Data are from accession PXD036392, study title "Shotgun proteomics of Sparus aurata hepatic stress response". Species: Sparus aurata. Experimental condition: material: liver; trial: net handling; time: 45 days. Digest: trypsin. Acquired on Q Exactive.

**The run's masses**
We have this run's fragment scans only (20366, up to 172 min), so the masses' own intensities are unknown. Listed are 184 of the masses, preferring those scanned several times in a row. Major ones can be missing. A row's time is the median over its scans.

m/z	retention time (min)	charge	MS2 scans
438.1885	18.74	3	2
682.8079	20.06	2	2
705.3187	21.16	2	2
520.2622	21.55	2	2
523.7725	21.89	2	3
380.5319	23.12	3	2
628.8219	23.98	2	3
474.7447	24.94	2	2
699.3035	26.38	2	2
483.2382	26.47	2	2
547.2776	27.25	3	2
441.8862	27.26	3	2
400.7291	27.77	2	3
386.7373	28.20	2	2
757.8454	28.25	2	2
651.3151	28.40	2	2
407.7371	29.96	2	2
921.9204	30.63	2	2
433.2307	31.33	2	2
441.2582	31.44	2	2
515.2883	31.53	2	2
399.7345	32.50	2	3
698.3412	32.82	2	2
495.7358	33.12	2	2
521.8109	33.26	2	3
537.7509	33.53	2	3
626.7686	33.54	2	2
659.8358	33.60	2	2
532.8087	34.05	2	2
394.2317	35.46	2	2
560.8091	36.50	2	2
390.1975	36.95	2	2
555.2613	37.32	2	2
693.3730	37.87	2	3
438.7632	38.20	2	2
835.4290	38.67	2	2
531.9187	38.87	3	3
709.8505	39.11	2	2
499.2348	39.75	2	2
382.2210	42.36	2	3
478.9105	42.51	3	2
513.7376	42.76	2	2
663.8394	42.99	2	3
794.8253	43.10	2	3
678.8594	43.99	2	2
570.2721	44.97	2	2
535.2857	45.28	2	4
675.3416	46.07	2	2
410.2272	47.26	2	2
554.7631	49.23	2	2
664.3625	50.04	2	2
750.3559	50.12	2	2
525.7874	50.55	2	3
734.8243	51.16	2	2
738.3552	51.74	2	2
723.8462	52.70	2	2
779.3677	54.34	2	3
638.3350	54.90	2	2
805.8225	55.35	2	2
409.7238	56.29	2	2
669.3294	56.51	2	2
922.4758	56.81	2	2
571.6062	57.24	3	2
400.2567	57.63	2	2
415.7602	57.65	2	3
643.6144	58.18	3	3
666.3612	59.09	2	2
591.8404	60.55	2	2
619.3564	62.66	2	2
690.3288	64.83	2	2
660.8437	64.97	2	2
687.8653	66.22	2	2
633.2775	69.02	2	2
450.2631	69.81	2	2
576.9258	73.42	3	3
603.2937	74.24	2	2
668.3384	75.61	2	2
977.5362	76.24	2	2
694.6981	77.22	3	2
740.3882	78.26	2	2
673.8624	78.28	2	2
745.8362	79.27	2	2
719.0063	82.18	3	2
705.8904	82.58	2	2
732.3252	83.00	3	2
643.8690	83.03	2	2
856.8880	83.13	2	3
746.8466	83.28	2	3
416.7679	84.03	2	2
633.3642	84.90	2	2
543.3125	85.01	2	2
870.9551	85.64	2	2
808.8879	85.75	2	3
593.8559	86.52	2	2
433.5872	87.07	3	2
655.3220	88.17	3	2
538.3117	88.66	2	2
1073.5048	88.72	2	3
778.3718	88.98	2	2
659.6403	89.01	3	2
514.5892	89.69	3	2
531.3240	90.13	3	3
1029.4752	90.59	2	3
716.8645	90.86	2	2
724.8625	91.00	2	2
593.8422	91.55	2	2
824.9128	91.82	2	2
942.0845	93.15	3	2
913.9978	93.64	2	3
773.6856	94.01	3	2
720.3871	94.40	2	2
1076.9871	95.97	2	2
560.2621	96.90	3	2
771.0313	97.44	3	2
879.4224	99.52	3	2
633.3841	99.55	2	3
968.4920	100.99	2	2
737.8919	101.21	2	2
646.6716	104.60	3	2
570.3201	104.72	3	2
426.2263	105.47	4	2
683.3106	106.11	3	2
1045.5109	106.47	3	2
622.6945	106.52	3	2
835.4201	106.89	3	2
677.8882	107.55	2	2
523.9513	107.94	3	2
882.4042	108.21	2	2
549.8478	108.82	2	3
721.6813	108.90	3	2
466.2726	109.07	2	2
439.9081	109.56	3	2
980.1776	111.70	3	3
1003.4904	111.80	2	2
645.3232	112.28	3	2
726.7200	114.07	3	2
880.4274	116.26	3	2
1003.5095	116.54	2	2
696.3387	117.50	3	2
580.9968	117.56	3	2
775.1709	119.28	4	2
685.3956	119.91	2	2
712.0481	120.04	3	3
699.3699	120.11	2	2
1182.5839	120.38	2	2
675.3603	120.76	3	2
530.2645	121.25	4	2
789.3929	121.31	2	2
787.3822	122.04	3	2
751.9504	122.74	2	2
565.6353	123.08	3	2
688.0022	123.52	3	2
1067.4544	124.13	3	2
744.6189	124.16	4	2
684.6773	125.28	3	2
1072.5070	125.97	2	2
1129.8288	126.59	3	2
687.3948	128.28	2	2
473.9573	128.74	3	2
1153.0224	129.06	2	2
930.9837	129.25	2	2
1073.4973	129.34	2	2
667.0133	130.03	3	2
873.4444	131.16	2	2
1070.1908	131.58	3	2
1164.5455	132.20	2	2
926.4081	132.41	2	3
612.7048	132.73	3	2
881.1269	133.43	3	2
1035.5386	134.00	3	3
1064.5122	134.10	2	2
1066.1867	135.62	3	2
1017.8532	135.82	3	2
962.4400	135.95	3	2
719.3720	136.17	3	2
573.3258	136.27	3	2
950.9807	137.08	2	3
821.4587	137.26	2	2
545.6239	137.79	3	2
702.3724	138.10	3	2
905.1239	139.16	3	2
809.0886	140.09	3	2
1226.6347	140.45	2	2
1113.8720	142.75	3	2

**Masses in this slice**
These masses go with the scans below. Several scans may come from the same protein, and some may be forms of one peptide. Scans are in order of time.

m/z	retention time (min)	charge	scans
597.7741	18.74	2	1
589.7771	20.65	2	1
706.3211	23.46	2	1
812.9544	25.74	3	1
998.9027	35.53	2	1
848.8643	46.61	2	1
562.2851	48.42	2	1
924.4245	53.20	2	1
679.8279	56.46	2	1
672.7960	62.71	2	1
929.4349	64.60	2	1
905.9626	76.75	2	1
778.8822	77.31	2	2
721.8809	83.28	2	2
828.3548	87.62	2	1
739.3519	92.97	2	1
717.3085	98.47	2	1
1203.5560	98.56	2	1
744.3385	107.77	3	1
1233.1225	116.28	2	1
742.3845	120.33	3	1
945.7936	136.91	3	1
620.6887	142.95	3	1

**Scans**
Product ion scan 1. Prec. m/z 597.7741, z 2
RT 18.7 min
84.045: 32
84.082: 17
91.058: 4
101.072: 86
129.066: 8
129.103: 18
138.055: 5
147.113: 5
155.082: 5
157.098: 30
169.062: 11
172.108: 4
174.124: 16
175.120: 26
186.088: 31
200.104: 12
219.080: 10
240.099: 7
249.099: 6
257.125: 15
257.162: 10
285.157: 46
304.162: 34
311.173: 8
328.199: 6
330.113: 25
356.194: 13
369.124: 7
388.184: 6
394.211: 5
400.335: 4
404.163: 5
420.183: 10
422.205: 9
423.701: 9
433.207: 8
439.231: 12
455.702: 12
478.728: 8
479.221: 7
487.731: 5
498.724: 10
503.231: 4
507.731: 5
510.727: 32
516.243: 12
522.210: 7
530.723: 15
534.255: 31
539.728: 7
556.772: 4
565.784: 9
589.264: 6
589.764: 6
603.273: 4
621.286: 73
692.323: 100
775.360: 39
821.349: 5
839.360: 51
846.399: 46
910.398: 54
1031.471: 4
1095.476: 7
Interpretation: VGQAM[Oxidation]ASTEER
Probability correct: 99%
Close rivals: none in contention
From: Dolichyl-diphosphooligosaccharide--protein glycosyltransferase subunit STT3A (STT3A, A0A671VY27)
What each peak is:
ion	m/z
imm. E-H2O	84.045
imm. Q	101.072
a2	129.103
b2	157.098
int. QA-CO	172.108
y1	175.120
int. GQ	186.088
int. QA	200.104
int. AM[Oxidation]	219.080
int. GQA	257.125
a3	257.162
b3	285.157
y2	304.162
a4	328.199
b4	356.194
y7-CH4SO^2	388.184
int. GQAM[Oxidation]	404.163
y7^2	420.183
y8-CH4SO^2	423.701
y3	433.207
b5-CH4SO	439.231
y8^2	455.702
b5	503.231
y9-H2O^2	510.727
y4-H2O	516.243
y4	534.255
y10-NH3^2	539.728
prec-NH3^2	589.264
prec-NH3^2+i	589.764
y5-H2O	603.273
y5	621.286
y6	692.323
y7-CH4SO	775.360
y7-H2O	821.349
y7	839.360
y8-CH4SO	846.399
y8	910.398
y10	1095.476

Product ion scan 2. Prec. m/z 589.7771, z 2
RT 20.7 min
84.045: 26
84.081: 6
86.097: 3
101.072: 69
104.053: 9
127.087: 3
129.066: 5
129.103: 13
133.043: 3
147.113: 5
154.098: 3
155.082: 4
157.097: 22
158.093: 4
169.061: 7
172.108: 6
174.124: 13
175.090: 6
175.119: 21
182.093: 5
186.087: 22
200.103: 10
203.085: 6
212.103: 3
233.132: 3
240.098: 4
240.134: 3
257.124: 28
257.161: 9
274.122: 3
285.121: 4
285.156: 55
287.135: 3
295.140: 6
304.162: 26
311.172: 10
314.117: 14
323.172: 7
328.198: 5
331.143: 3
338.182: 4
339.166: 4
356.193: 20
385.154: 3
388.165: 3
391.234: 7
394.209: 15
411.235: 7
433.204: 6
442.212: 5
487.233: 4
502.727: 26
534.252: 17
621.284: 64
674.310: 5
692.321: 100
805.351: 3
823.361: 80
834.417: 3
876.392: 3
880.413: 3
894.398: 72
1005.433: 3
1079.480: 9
Compared with scan 1, the neutral mass is about 15.99 Da lighter. The peaks in common include scan 1's b3, b4, y1, y2, y3, y4, y5 and y6. Shifted by that mass: that scan's b5 to 487.233, y7 to 823.361, y8 to 894.398, y10 to 1079.480.
Interpretation: VGQAMASTEER
Probability correct: 99%
Close rivals: none in contention
From: Dolichyl-diphosphooligosaccharide--protein glycosyltransferase subunit STT3A (STT3A, A0A671VY27)
What each peak is:
ion	m/z
imm. E-H2O	84.045
imm. Q	101.072
imm. M	104.053
a2	129.103
b2	157.097
y1-NH3	158.093
int. QA-CO	172.108
int. AM-CO	175.090
y1	175.119
int. GQ	186.087
int. QA	200.103
int. AM	203.085
int. GQA	257.124
a3	257.161
int. AMA	274.122
b3	285.156
y2-NH3	287.135
y2	304.162
a4	328.198
int. QAM	331.143
b4-H2O	338.182
b4-NH3	339.166
b4	356.193
int. GQAM	388.165
y3	433.204
b5	487.233
y9-H2O^2	502.727
y4	534.252
y5	621.284
y6-H2O	674.310
y6	692.321
y7-H2O	805.351
y7	823.361
y8-H2O	876.392
y8	894.398
y9-NH3	1005.433
y10	1079.480

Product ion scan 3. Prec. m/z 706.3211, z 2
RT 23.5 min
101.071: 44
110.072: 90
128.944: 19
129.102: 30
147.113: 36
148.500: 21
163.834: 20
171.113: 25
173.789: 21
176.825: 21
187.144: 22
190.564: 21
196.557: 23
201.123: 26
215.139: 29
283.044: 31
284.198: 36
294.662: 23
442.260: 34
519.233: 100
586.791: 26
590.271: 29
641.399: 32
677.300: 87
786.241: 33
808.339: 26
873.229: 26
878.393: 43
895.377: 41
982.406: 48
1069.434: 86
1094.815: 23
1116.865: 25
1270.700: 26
Interpretation: LTQSSSMSAPC[Carbamidomethyl]SR
Probability correct: 99%
Close rivals: none in contention
From: UTP20 small subunit processome component (UTP20, A0A671YNT6)
What each peak is:
ion	m/z
imm. Q	101.071
a2	187.144
b2	215.139
y4	519.233
y5	590.271
y6	677.300
y7	808.339
y8	895.377
y9	982.406
y10	1069.434

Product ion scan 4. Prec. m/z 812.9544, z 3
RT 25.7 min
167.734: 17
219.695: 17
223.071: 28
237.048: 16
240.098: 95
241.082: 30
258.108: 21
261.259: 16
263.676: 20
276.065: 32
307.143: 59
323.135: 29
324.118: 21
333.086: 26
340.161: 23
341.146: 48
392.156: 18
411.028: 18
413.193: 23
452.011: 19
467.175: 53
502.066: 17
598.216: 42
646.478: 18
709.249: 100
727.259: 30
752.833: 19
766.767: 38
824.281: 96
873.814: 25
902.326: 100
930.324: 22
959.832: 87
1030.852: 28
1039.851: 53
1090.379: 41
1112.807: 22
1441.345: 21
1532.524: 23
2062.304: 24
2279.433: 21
Interpretation: EQTC[Carbamidomethyl]DGVDDC[Carbamidomethyl]GDRSDEMC[Carbamidomethyl]C[Carbamidomethyl]K
Probability correct: 99%
Close rivals: none in contention
From: trypsin (LOC115589972, A0A671UCY9)
What each peak is:
ion	m/z
b2-H2O	240.098
b2-NH3	241.082
b2	258.108
int. C[Carbamidomethyl]D	276.065
y2	307.143
int. C[Carbamidomethyl]DG	333.086
b3-H2O	341.146
y3	467.175
y4	598.216
y11^2	709.249
y5	727.259
y12^2	766.767
y13^2	824.281
y14^2	873.814
y15^2	902.326
y16^2	959.832
y17-H2O^2	1030.852
y17^2	1039.851
y18^2	1090.379
y12	1532.524

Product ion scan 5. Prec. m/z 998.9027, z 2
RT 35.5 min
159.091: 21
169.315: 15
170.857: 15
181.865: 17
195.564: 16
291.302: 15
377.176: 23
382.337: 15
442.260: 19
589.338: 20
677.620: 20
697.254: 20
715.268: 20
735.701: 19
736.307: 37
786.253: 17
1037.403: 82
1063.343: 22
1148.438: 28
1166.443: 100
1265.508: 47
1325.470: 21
Interpretation: WTSDNQVEGEDTEESRD
Probability correct: 90%
Close rivals: none in contention
From: Tyrosine 3-monooxygenase/tryptophan 5-monooxygenase activation protein, beta polypeptide like (LOC115567184, A0A671V5M6)
What each peak is:
ion	m/z
imm. W	159.091
y3	377.176
b6-NH3	715.268
y6	736.307
y9	1037.403
y10-H2O	1148.438
y10	1166.443
y11	1265.508

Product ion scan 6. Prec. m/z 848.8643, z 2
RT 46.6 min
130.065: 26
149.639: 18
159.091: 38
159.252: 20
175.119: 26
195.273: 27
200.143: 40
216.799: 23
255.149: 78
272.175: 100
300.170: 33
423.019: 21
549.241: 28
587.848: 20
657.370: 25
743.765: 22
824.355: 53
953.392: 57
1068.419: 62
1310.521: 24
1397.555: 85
Interpretation: WLSNQDESSTDMQR
Probability correct: 99%
Close rivals: none in contention
From: trypsin (LOC115589972, A0A671UCY9)
What each peak is:
ion	m/z
imm. W	159.091
y1	175.119
a2	272.175
b2	300.170
y4	549.241
y7	824.355
y8	953.392
y9	1068.419
y11	1310.521
y12	1397.555

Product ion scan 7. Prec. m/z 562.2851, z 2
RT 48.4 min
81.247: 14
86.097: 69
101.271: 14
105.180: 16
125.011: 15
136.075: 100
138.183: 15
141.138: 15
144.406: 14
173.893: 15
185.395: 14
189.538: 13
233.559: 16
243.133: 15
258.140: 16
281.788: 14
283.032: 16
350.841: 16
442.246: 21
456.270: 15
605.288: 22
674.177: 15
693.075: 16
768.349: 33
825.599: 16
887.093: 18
Interpretation: ELIYEETAR
Probability correct: 90%
Close rivals: none in contention
From: Mitogen-activated protein kinase (MAPK3, A0A671UCI2)
What each peak is:
ion	m/z
imm. L/I	86.097
imm. Y	136.075
b2	243.133
y5	605.288
y6	768.349

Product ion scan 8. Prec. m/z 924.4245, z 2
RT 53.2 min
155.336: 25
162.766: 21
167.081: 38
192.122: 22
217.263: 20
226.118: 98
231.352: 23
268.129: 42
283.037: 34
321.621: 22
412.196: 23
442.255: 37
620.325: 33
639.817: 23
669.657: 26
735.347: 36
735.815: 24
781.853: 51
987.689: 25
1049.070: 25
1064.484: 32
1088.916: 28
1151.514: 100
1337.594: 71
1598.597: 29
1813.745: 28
Interpretation: PSTPQWSSNQDGSLTDK
Probability correct: 90%
Close rivals: none in contention
From: trypsin (LOC115589972, A0A671UCY9)
What each peak is:
ion	m/z
b2-H2O	167.081
int. PQ	226.118
b3-H2O	268.129
int. PQW	412.196
y6	620.325
y7	735.347
y14^2	781.853
y10	1064.484
y11	1151.514
y12	1337.594

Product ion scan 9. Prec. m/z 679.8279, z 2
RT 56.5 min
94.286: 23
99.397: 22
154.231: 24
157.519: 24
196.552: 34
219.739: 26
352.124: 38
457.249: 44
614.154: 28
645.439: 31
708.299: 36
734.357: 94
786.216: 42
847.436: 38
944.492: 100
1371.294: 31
Interpretation: ENGNPLGAMTAQR
Probability correct: 90%
Close rivals: none in contention
From: trypsin (LOC115589972, A0A671UCY9)
What each peak is:
ion	m/z
y4-H2O	457.249
y7	734.357
y8	847.436
y9	944.492

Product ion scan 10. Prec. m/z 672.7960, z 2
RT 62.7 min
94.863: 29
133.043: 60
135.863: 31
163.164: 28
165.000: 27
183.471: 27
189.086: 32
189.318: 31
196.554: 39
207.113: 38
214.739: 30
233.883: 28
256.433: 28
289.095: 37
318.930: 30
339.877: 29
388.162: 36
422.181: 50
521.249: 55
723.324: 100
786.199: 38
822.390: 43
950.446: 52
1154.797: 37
Interpretation: SFC[Carbamidomethyl]QVMAVSC[Carbamidomethyl]R
Probability correct: 99%
Close rivals: none in contention
From: trypsin (LOC115589972, A0A671UCY9)
What each peak is:
ion	m/z
imm. C(cam)	133.043
a2	207.113
int. C[Carbamidomethyl]QV	388.162
y3	422.181
y4	521.249
y6	723.324
y7	822.390
y8	950.446

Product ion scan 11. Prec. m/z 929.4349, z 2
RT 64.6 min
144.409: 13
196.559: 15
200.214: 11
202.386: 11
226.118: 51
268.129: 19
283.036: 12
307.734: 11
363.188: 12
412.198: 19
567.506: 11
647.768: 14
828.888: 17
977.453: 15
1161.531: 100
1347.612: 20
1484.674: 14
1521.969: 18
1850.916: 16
Interpretation: PSTPQWPSNQDGSLTDK
Probability correct: 90%
Close rivals: none in contention
From: trypsin (LOC115589972, A0A671UCY9)
What each peak is:
ion	m/z
int. PQ	226.118
b3-H2O	268.129
y3	363.188
int. PQW	412.198
y15-NH3^2	828.888
y9	977.453
y11	1161.531
y12	1347.612

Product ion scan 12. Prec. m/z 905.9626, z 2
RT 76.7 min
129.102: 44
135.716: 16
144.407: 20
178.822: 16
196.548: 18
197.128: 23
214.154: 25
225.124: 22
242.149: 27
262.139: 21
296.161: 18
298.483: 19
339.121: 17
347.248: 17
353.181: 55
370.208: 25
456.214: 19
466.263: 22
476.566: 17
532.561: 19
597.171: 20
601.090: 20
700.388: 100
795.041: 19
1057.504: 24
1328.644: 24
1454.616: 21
Interpretation: QLQLAAENQDPEVLKD
Probability correct: 90%
Close rivals: none in contention
From: Cytochrome c oxidase assembly factor COX14 (COX14, A0A2D1CMA7)
What each peak is:
ion	m/z
a2	214.154
b2-NH3	225.124
b2	242.149
y2	262.139
b3-NH3	353.181
b3	370.208
b4-NH3	466.263
y6	700.388
y9	1057.504
y12	1328.644

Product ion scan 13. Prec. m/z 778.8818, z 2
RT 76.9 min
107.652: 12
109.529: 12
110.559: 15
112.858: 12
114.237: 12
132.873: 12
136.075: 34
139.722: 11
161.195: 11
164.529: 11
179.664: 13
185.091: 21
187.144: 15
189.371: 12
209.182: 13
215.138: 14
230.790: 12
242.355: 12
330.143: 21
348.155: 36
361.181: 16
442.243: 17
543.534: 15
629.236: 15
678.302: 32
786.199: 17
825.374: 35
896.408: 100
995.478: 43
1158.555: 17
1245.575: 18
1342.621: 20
Interpretation: ITPSYVAFTSEGER
Probability correct: 99%
Close rivals: none in contention
From: Endoplasmic reticulum chaperone BIP (HSPA5, A0A671V0X6)
What each peak is:
ion	m/z
imm. Y	136.075
int. PS	185.091
a2	187.144
b2	215.138
int. PSY-H2O	330.143
int. PSY	348.155
y3	361.181
y6	678.302
y7	825.374
y8	896.408
y9	995.478
y11	1245.575
y12	1342.621

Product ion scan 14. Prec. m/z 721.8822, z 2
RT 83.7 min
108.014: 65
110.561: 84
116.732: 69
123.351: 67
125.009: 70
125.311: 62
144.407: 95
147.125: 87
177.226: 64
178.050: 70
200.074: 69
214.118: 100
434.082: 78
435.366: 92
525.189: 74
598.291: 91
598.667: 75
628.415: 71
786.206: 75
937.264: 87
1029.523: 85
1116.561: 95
Interpretation: AAALSDIQQQLER
Probability correct: 90%
Close rivals: none in contention
From: Early endosome antigen 1 (EEA1, A0A671X967)
What each peak is:
ion	m/z
b3	214.118
y8	1029.523
y9	1116.561

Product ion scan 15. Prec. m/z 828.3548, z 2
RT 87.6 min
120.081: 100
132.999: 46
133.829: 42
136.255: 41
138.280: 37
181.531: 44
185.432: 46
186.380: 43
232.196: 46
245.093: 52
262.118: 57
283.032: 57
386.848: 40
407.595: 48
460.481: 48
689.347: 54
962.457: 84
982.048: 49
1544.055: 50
Interpretation: FNEDGMLC[Carbamidomethyl]AGDLEGK
Probability correct: 60%
Close rivals: none in contention
From: trypsin (LOC115589972, A0A671UCY9), if the peptide is right
What each peak is:
ion	m/z
imm. F	120.081
b2-NH3	245.093
b2	262.118
y7	689.347
y9	962.457

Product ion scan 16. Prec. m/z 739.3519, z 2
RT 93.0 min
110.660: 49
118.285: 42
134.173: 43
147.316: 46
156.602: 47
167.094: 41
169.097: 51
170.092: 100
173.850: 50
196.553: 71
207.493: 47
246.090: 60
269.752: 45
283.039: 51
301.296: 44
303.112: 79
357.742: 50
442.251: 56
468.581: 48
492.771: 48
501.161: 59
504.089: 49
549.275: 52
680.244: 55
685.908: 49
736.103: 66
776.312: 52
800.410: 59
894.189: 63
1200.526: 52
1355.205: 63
Interpretation: NMGFDIEADAPAVK
Probability correct: 60%
Close rivals: none in contention
From: T-complex protein 1 subunit theta (CCT8, A0A671WRU4), if the peptide is right
What each peak is:
ion	m/z
b2	246.090
b3	303.112
y8	800.410

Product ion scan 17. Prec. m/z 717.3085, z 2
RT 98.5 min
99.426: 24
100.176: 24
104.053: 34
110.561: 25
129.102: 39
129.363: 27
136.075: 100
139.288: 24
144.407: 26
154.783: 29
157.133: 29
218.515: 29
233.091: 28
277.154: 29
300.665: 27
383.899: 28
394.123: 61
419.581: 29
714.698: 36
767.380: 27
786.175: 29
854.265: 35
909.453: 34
Interpretation: YDDMAAAMMSVTK
Probability correct: 90%
Close rivals: none in contention
From: Tyrosine 3-monooxygenase/tryptophan 5-monooxygenase activation protein, beta polypeptide like (LOC115567184, A0A671V5M6)
What each peak is:
ion	m/z
imm. M	104.053
y1-H2O	129.102
imm. Y	136.075
b3	394.123
y7	767.380
y9	909.453

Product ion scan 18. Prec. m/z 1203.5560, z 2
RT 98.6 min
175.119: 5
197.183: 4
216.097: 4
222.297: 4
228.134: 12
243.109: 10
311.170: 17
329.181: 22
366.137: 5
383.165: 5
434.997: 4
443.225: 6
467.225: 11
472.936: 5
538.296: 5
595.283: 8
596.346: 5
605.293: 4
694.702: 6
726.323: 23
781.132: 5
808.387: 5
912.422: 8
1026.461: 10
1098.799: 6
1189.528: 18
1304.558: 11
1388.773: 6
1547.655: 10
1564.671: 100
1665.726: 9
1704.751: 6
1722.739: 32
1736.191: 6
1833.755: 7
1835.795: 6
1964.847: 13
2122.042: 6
Interpretation: INTLNQGTPYDYNSVMQYER
Probability correct: 99%
Close rivals: none in contention
From: Metalloendopeptidase (LOC115580127, A0A671UHR6)
What each peak is:
ion	m/z
y1	175.119
int. NT	216.097
b2	228.134
int. NQ	243.109
b3-H2O	311.170
b3	329.181
int. NTLN	443.225
y3	467.225
b5-H2O	538.296
y4	595.283
y5	726.323
y7	912.422
y8	1026.461
y9	1189.528
y10	1304.558
y12-NH3	1547.655
y12	1564.671
y13	1665.726
y14	1722.739
y16	1964.847

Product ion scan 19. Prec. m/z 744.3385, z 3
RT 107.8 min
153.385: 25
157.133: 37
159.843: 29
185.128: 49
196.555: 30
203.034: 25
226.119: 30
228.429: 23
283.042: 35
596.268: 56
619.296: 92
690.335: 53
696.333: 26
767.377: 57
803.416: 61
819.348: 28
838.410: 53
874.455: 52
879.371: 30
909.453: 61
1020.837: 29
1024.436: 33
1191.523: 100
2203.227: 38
Compared with scan 17, this peptide measures about 797.39 Da heavier. The peaks in common include that scan's y7 and y9. Shifted by that mass: that scan's b3 to 1191.523 (b10 here).
Interpretation: LAEQAERYDDMAAAMMSVTK
Probability correct: 90%
Close rivals: none in contention
From: Tyrosine 3-monooxygenase/tryptophan 5-monooxygenase activation protein, beta polypeptide like (LOC115567184, A0A671V5M6)
What each peak is:
ion	m/z
a2	157.133
b2	185.128
b10^2	596.268
y6	696.333
y7	767.377
y8	838.410
y9	909.453
b10	1191.523

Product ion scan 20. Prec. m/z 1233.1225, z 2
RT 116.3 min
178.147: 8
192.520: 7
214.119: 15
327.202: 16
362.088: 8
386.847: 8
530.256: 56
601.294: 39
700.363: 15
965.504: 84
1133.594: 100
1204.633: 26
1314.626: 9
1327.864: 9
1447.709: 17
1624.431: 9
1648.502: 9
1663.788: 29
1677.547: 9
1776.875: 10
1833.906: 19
Interpretation: NVISAFGLSEDQAPAPPAVAPEER
Probability correct: 99%
Close rivals: none in contention
From: Trafficking from ER to golgi regulator (TFG, A0A671V126)
What each peak is:
ion	m/z
b2	214.119
b3	327.202
y4	530.256
y5	601.294
y6	700.363
y9	965.504
y11	1133.594
y12	1204.633
b13-H2O	1314.626
y14	1447.709
y16	1663.788
y17	1776.875
y18	1833.906

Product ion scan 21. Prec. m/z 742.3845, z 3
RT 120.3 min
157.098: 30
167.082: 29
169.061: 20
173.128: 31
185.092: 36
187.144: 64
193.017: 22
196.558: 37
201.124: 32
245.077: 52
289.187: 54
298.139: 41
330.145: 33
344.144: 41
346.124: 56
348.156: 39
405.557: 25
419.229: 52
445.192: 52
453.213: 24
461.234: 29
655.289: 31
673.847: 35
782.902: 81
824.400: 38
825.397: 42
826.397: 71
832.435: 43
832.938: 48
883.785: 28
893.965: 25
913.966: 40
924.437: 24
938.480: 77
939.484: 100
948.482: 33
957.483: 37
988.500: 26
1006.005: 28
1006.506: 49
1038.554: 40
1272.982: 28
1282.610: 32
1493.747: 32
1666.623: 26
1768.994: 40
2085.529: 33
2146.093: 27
Interpretation: ITPSYVAFTSEGERLIGDAAK
Probability correct: 90%
Close rivals: none in contention
From: Endoplasmic reticulum chaperone BIP (HSPA5, A0A671V0X6)
What each peak is:
ion	m/z
a2	187.144
y2-NH3	201.124
y3	289.187
int. PSY-H2O	330.145
int. PSY	348.156
int. VAFT	419.229
y5	461.234
y13^2	673.847
y15^2	782.902
y16^2	832.435
y16^2+i	832.938
y17^2	913.966
y18-H2O^2	948.482
y18^2	957.483
y19^2	1006.005
y19^2+i	1006.506
y14	1493.747

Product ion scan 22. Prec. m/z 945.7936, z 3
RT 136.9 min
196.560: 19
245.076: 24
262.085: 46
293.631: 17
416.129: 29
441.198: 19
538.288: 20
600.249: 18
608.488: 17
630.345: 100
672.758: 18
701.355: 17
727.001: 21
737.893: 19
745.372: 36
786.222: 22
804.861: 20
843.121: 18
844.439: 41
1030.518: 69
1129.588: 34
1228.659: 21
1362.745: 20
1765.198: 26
Interpretation: TC[Carbamidomethyl]PAEYSGLKEEELVVWVDPLDGTK
Probability correct: 90%
Close rivals: none in contention
From: 3'(2'),5'-bisphosphate nucleotidase 1 (BPNT1, A0A671XM87)
What each peak is:
ion	m/z
b2	262.085
int. DPLD	441.198
y6	630.345
y7	745.372
y8	844.439
y9	1030.518
y10	1129.588
y11	1228.659

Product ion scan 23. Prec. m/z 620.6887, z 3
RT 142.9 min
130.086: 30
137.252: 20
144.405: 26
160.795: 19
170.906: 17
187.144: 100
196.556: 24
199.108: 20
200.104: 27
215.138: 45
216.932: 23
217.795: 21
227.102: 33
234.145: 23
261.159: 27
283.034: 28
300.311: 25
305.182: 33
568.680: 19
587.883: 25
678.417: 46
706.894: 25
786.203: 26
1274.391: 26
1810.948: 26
Interpretation: TLAQLNPETTLFIIASK
Probability correct: 90%
Close rivals: none in contention
From: Glucose-6-phosphate isomerase (GPI, A0A671TGH4)
What each peak is:
ion	m/z
y1-NH3	130.086
a2	187.144
b2	215.138
y2	234.145
y3	305.182
y6	678.417

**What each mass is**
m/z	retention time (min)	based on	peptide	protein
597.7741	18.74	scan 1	VGQAM[Oxidation]ASTEER	STT3A
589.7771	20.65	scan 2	VGQAMASTEER	STT3A
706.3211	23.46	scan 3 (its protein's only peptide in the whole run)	LTQSSSMSAPC[Carbamidomethyl]SR	UTP20 (rests on one peptide)
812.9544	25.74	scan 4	EQTC[Carbamidomethyl]DGVDDC[Carbamidomethyl]GDRSDEMC[Carbamidomethyl]C[Carbamidomethyl]K	trypsin (A0A671UCY9)
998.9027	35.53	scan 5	WTSDNQVEGEDTEESRD	Tyrosine 3-monooxygenase/tryptophan 5-monooxygenase activation protein, beta polypeptide like (A0A671V5M6)
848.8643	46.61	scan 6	WLSNQDESSTDMQR	trypsin (A0A671UCY9)
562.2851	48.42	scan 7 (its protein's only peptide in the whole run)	ELIYEETAR	MAPK3 (rests on one peptide)
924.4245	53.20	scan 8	PSTPQWSSNQDGSLTDK	trypsin (A0A671UCY9)
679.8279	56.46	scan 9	ENGNPLGAMTAQR	trypsin (A0A671UCY9)
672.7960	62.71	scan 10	SFC[Carbamidomethyl]QVMAVSC[Carbamidomethyl]R	trypsin (A0A671UCY9)
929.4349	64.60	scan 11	PSTPQWPSNQDGSLTDK	trypsin (A0A671UCY9)
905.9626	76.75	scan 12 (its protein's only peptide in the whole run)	QLQLAAENQDPEVLKD	COX14 (rests on one peptide)
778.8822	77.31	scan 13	ITPSYVAFTSEGER	HSPA5
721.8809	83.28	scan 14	AAALSDIQQQLER	EEA1
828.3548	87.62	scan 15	FNEDGMLC[Carbamidomethyl]AGDLEGK (uncertain)	trypsin (A0A671UCY9), if the peptide is right
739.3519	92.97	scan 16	NMGFDIEADAPAVK (uncertain)	CCT8, if the peptide is right
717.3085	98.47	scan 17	YDDMAAAMMSVTK	Tyrosine 3-monooxygenase/tryptophan 5-monooxygenase activation protein, beta polypeptide like (A0A671V5M6)
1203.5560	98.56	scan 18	INTLNQGTPYDYNSVMQYER	Metalloendopeptidase (A0A671UHR6)
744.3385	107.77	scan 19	LAEQAERYDDMAAAMMSVTK	Tyrosine 3-monooxygenase/tryptophan 5-monooxygenase activation protein, beta polypeptide like (A0A671V5M6)
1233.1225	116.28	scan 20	NVISAFGLSEDQAPAPPAVAPEER	TFG
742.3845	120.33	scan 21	ITPSYVAFTSEGERLIGDAAK	HSPA5
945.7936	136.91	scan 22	TC[Carbamidomethyl]PAEYSGLKEEELVVWVDPLDGTK	BPNT1
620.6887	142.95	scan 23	TLAQLNPETTLFIIASK	GPI

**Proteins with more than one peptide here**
- Scans 4, 6, 8, 9, 10 and 11: 6 peptides of trypsin (LOC115589972, A0A671UCY9). These scans cover residues 34-47, 54-70, 79-95, 221-231, 296-308 and 376-395 of its 738 residues. Scan 15 may belong here too.
- Scans 5, 17 and 19: 3 peptides of Tyrosine 3-monooxygenase/tryptophan 5-monooxygenase activation protein, beta polypeptide like (LOC115567184, A0A671V5M6). These scans cover residues 15-34 and 232-248 of its 248 residues.
- Scans 13 and 21: 2 peptides of Endoplasmic reticulum chaperone BIP (HSPA5, A0A671V0X6). These scans cover residues 67-87 of its 662 residues.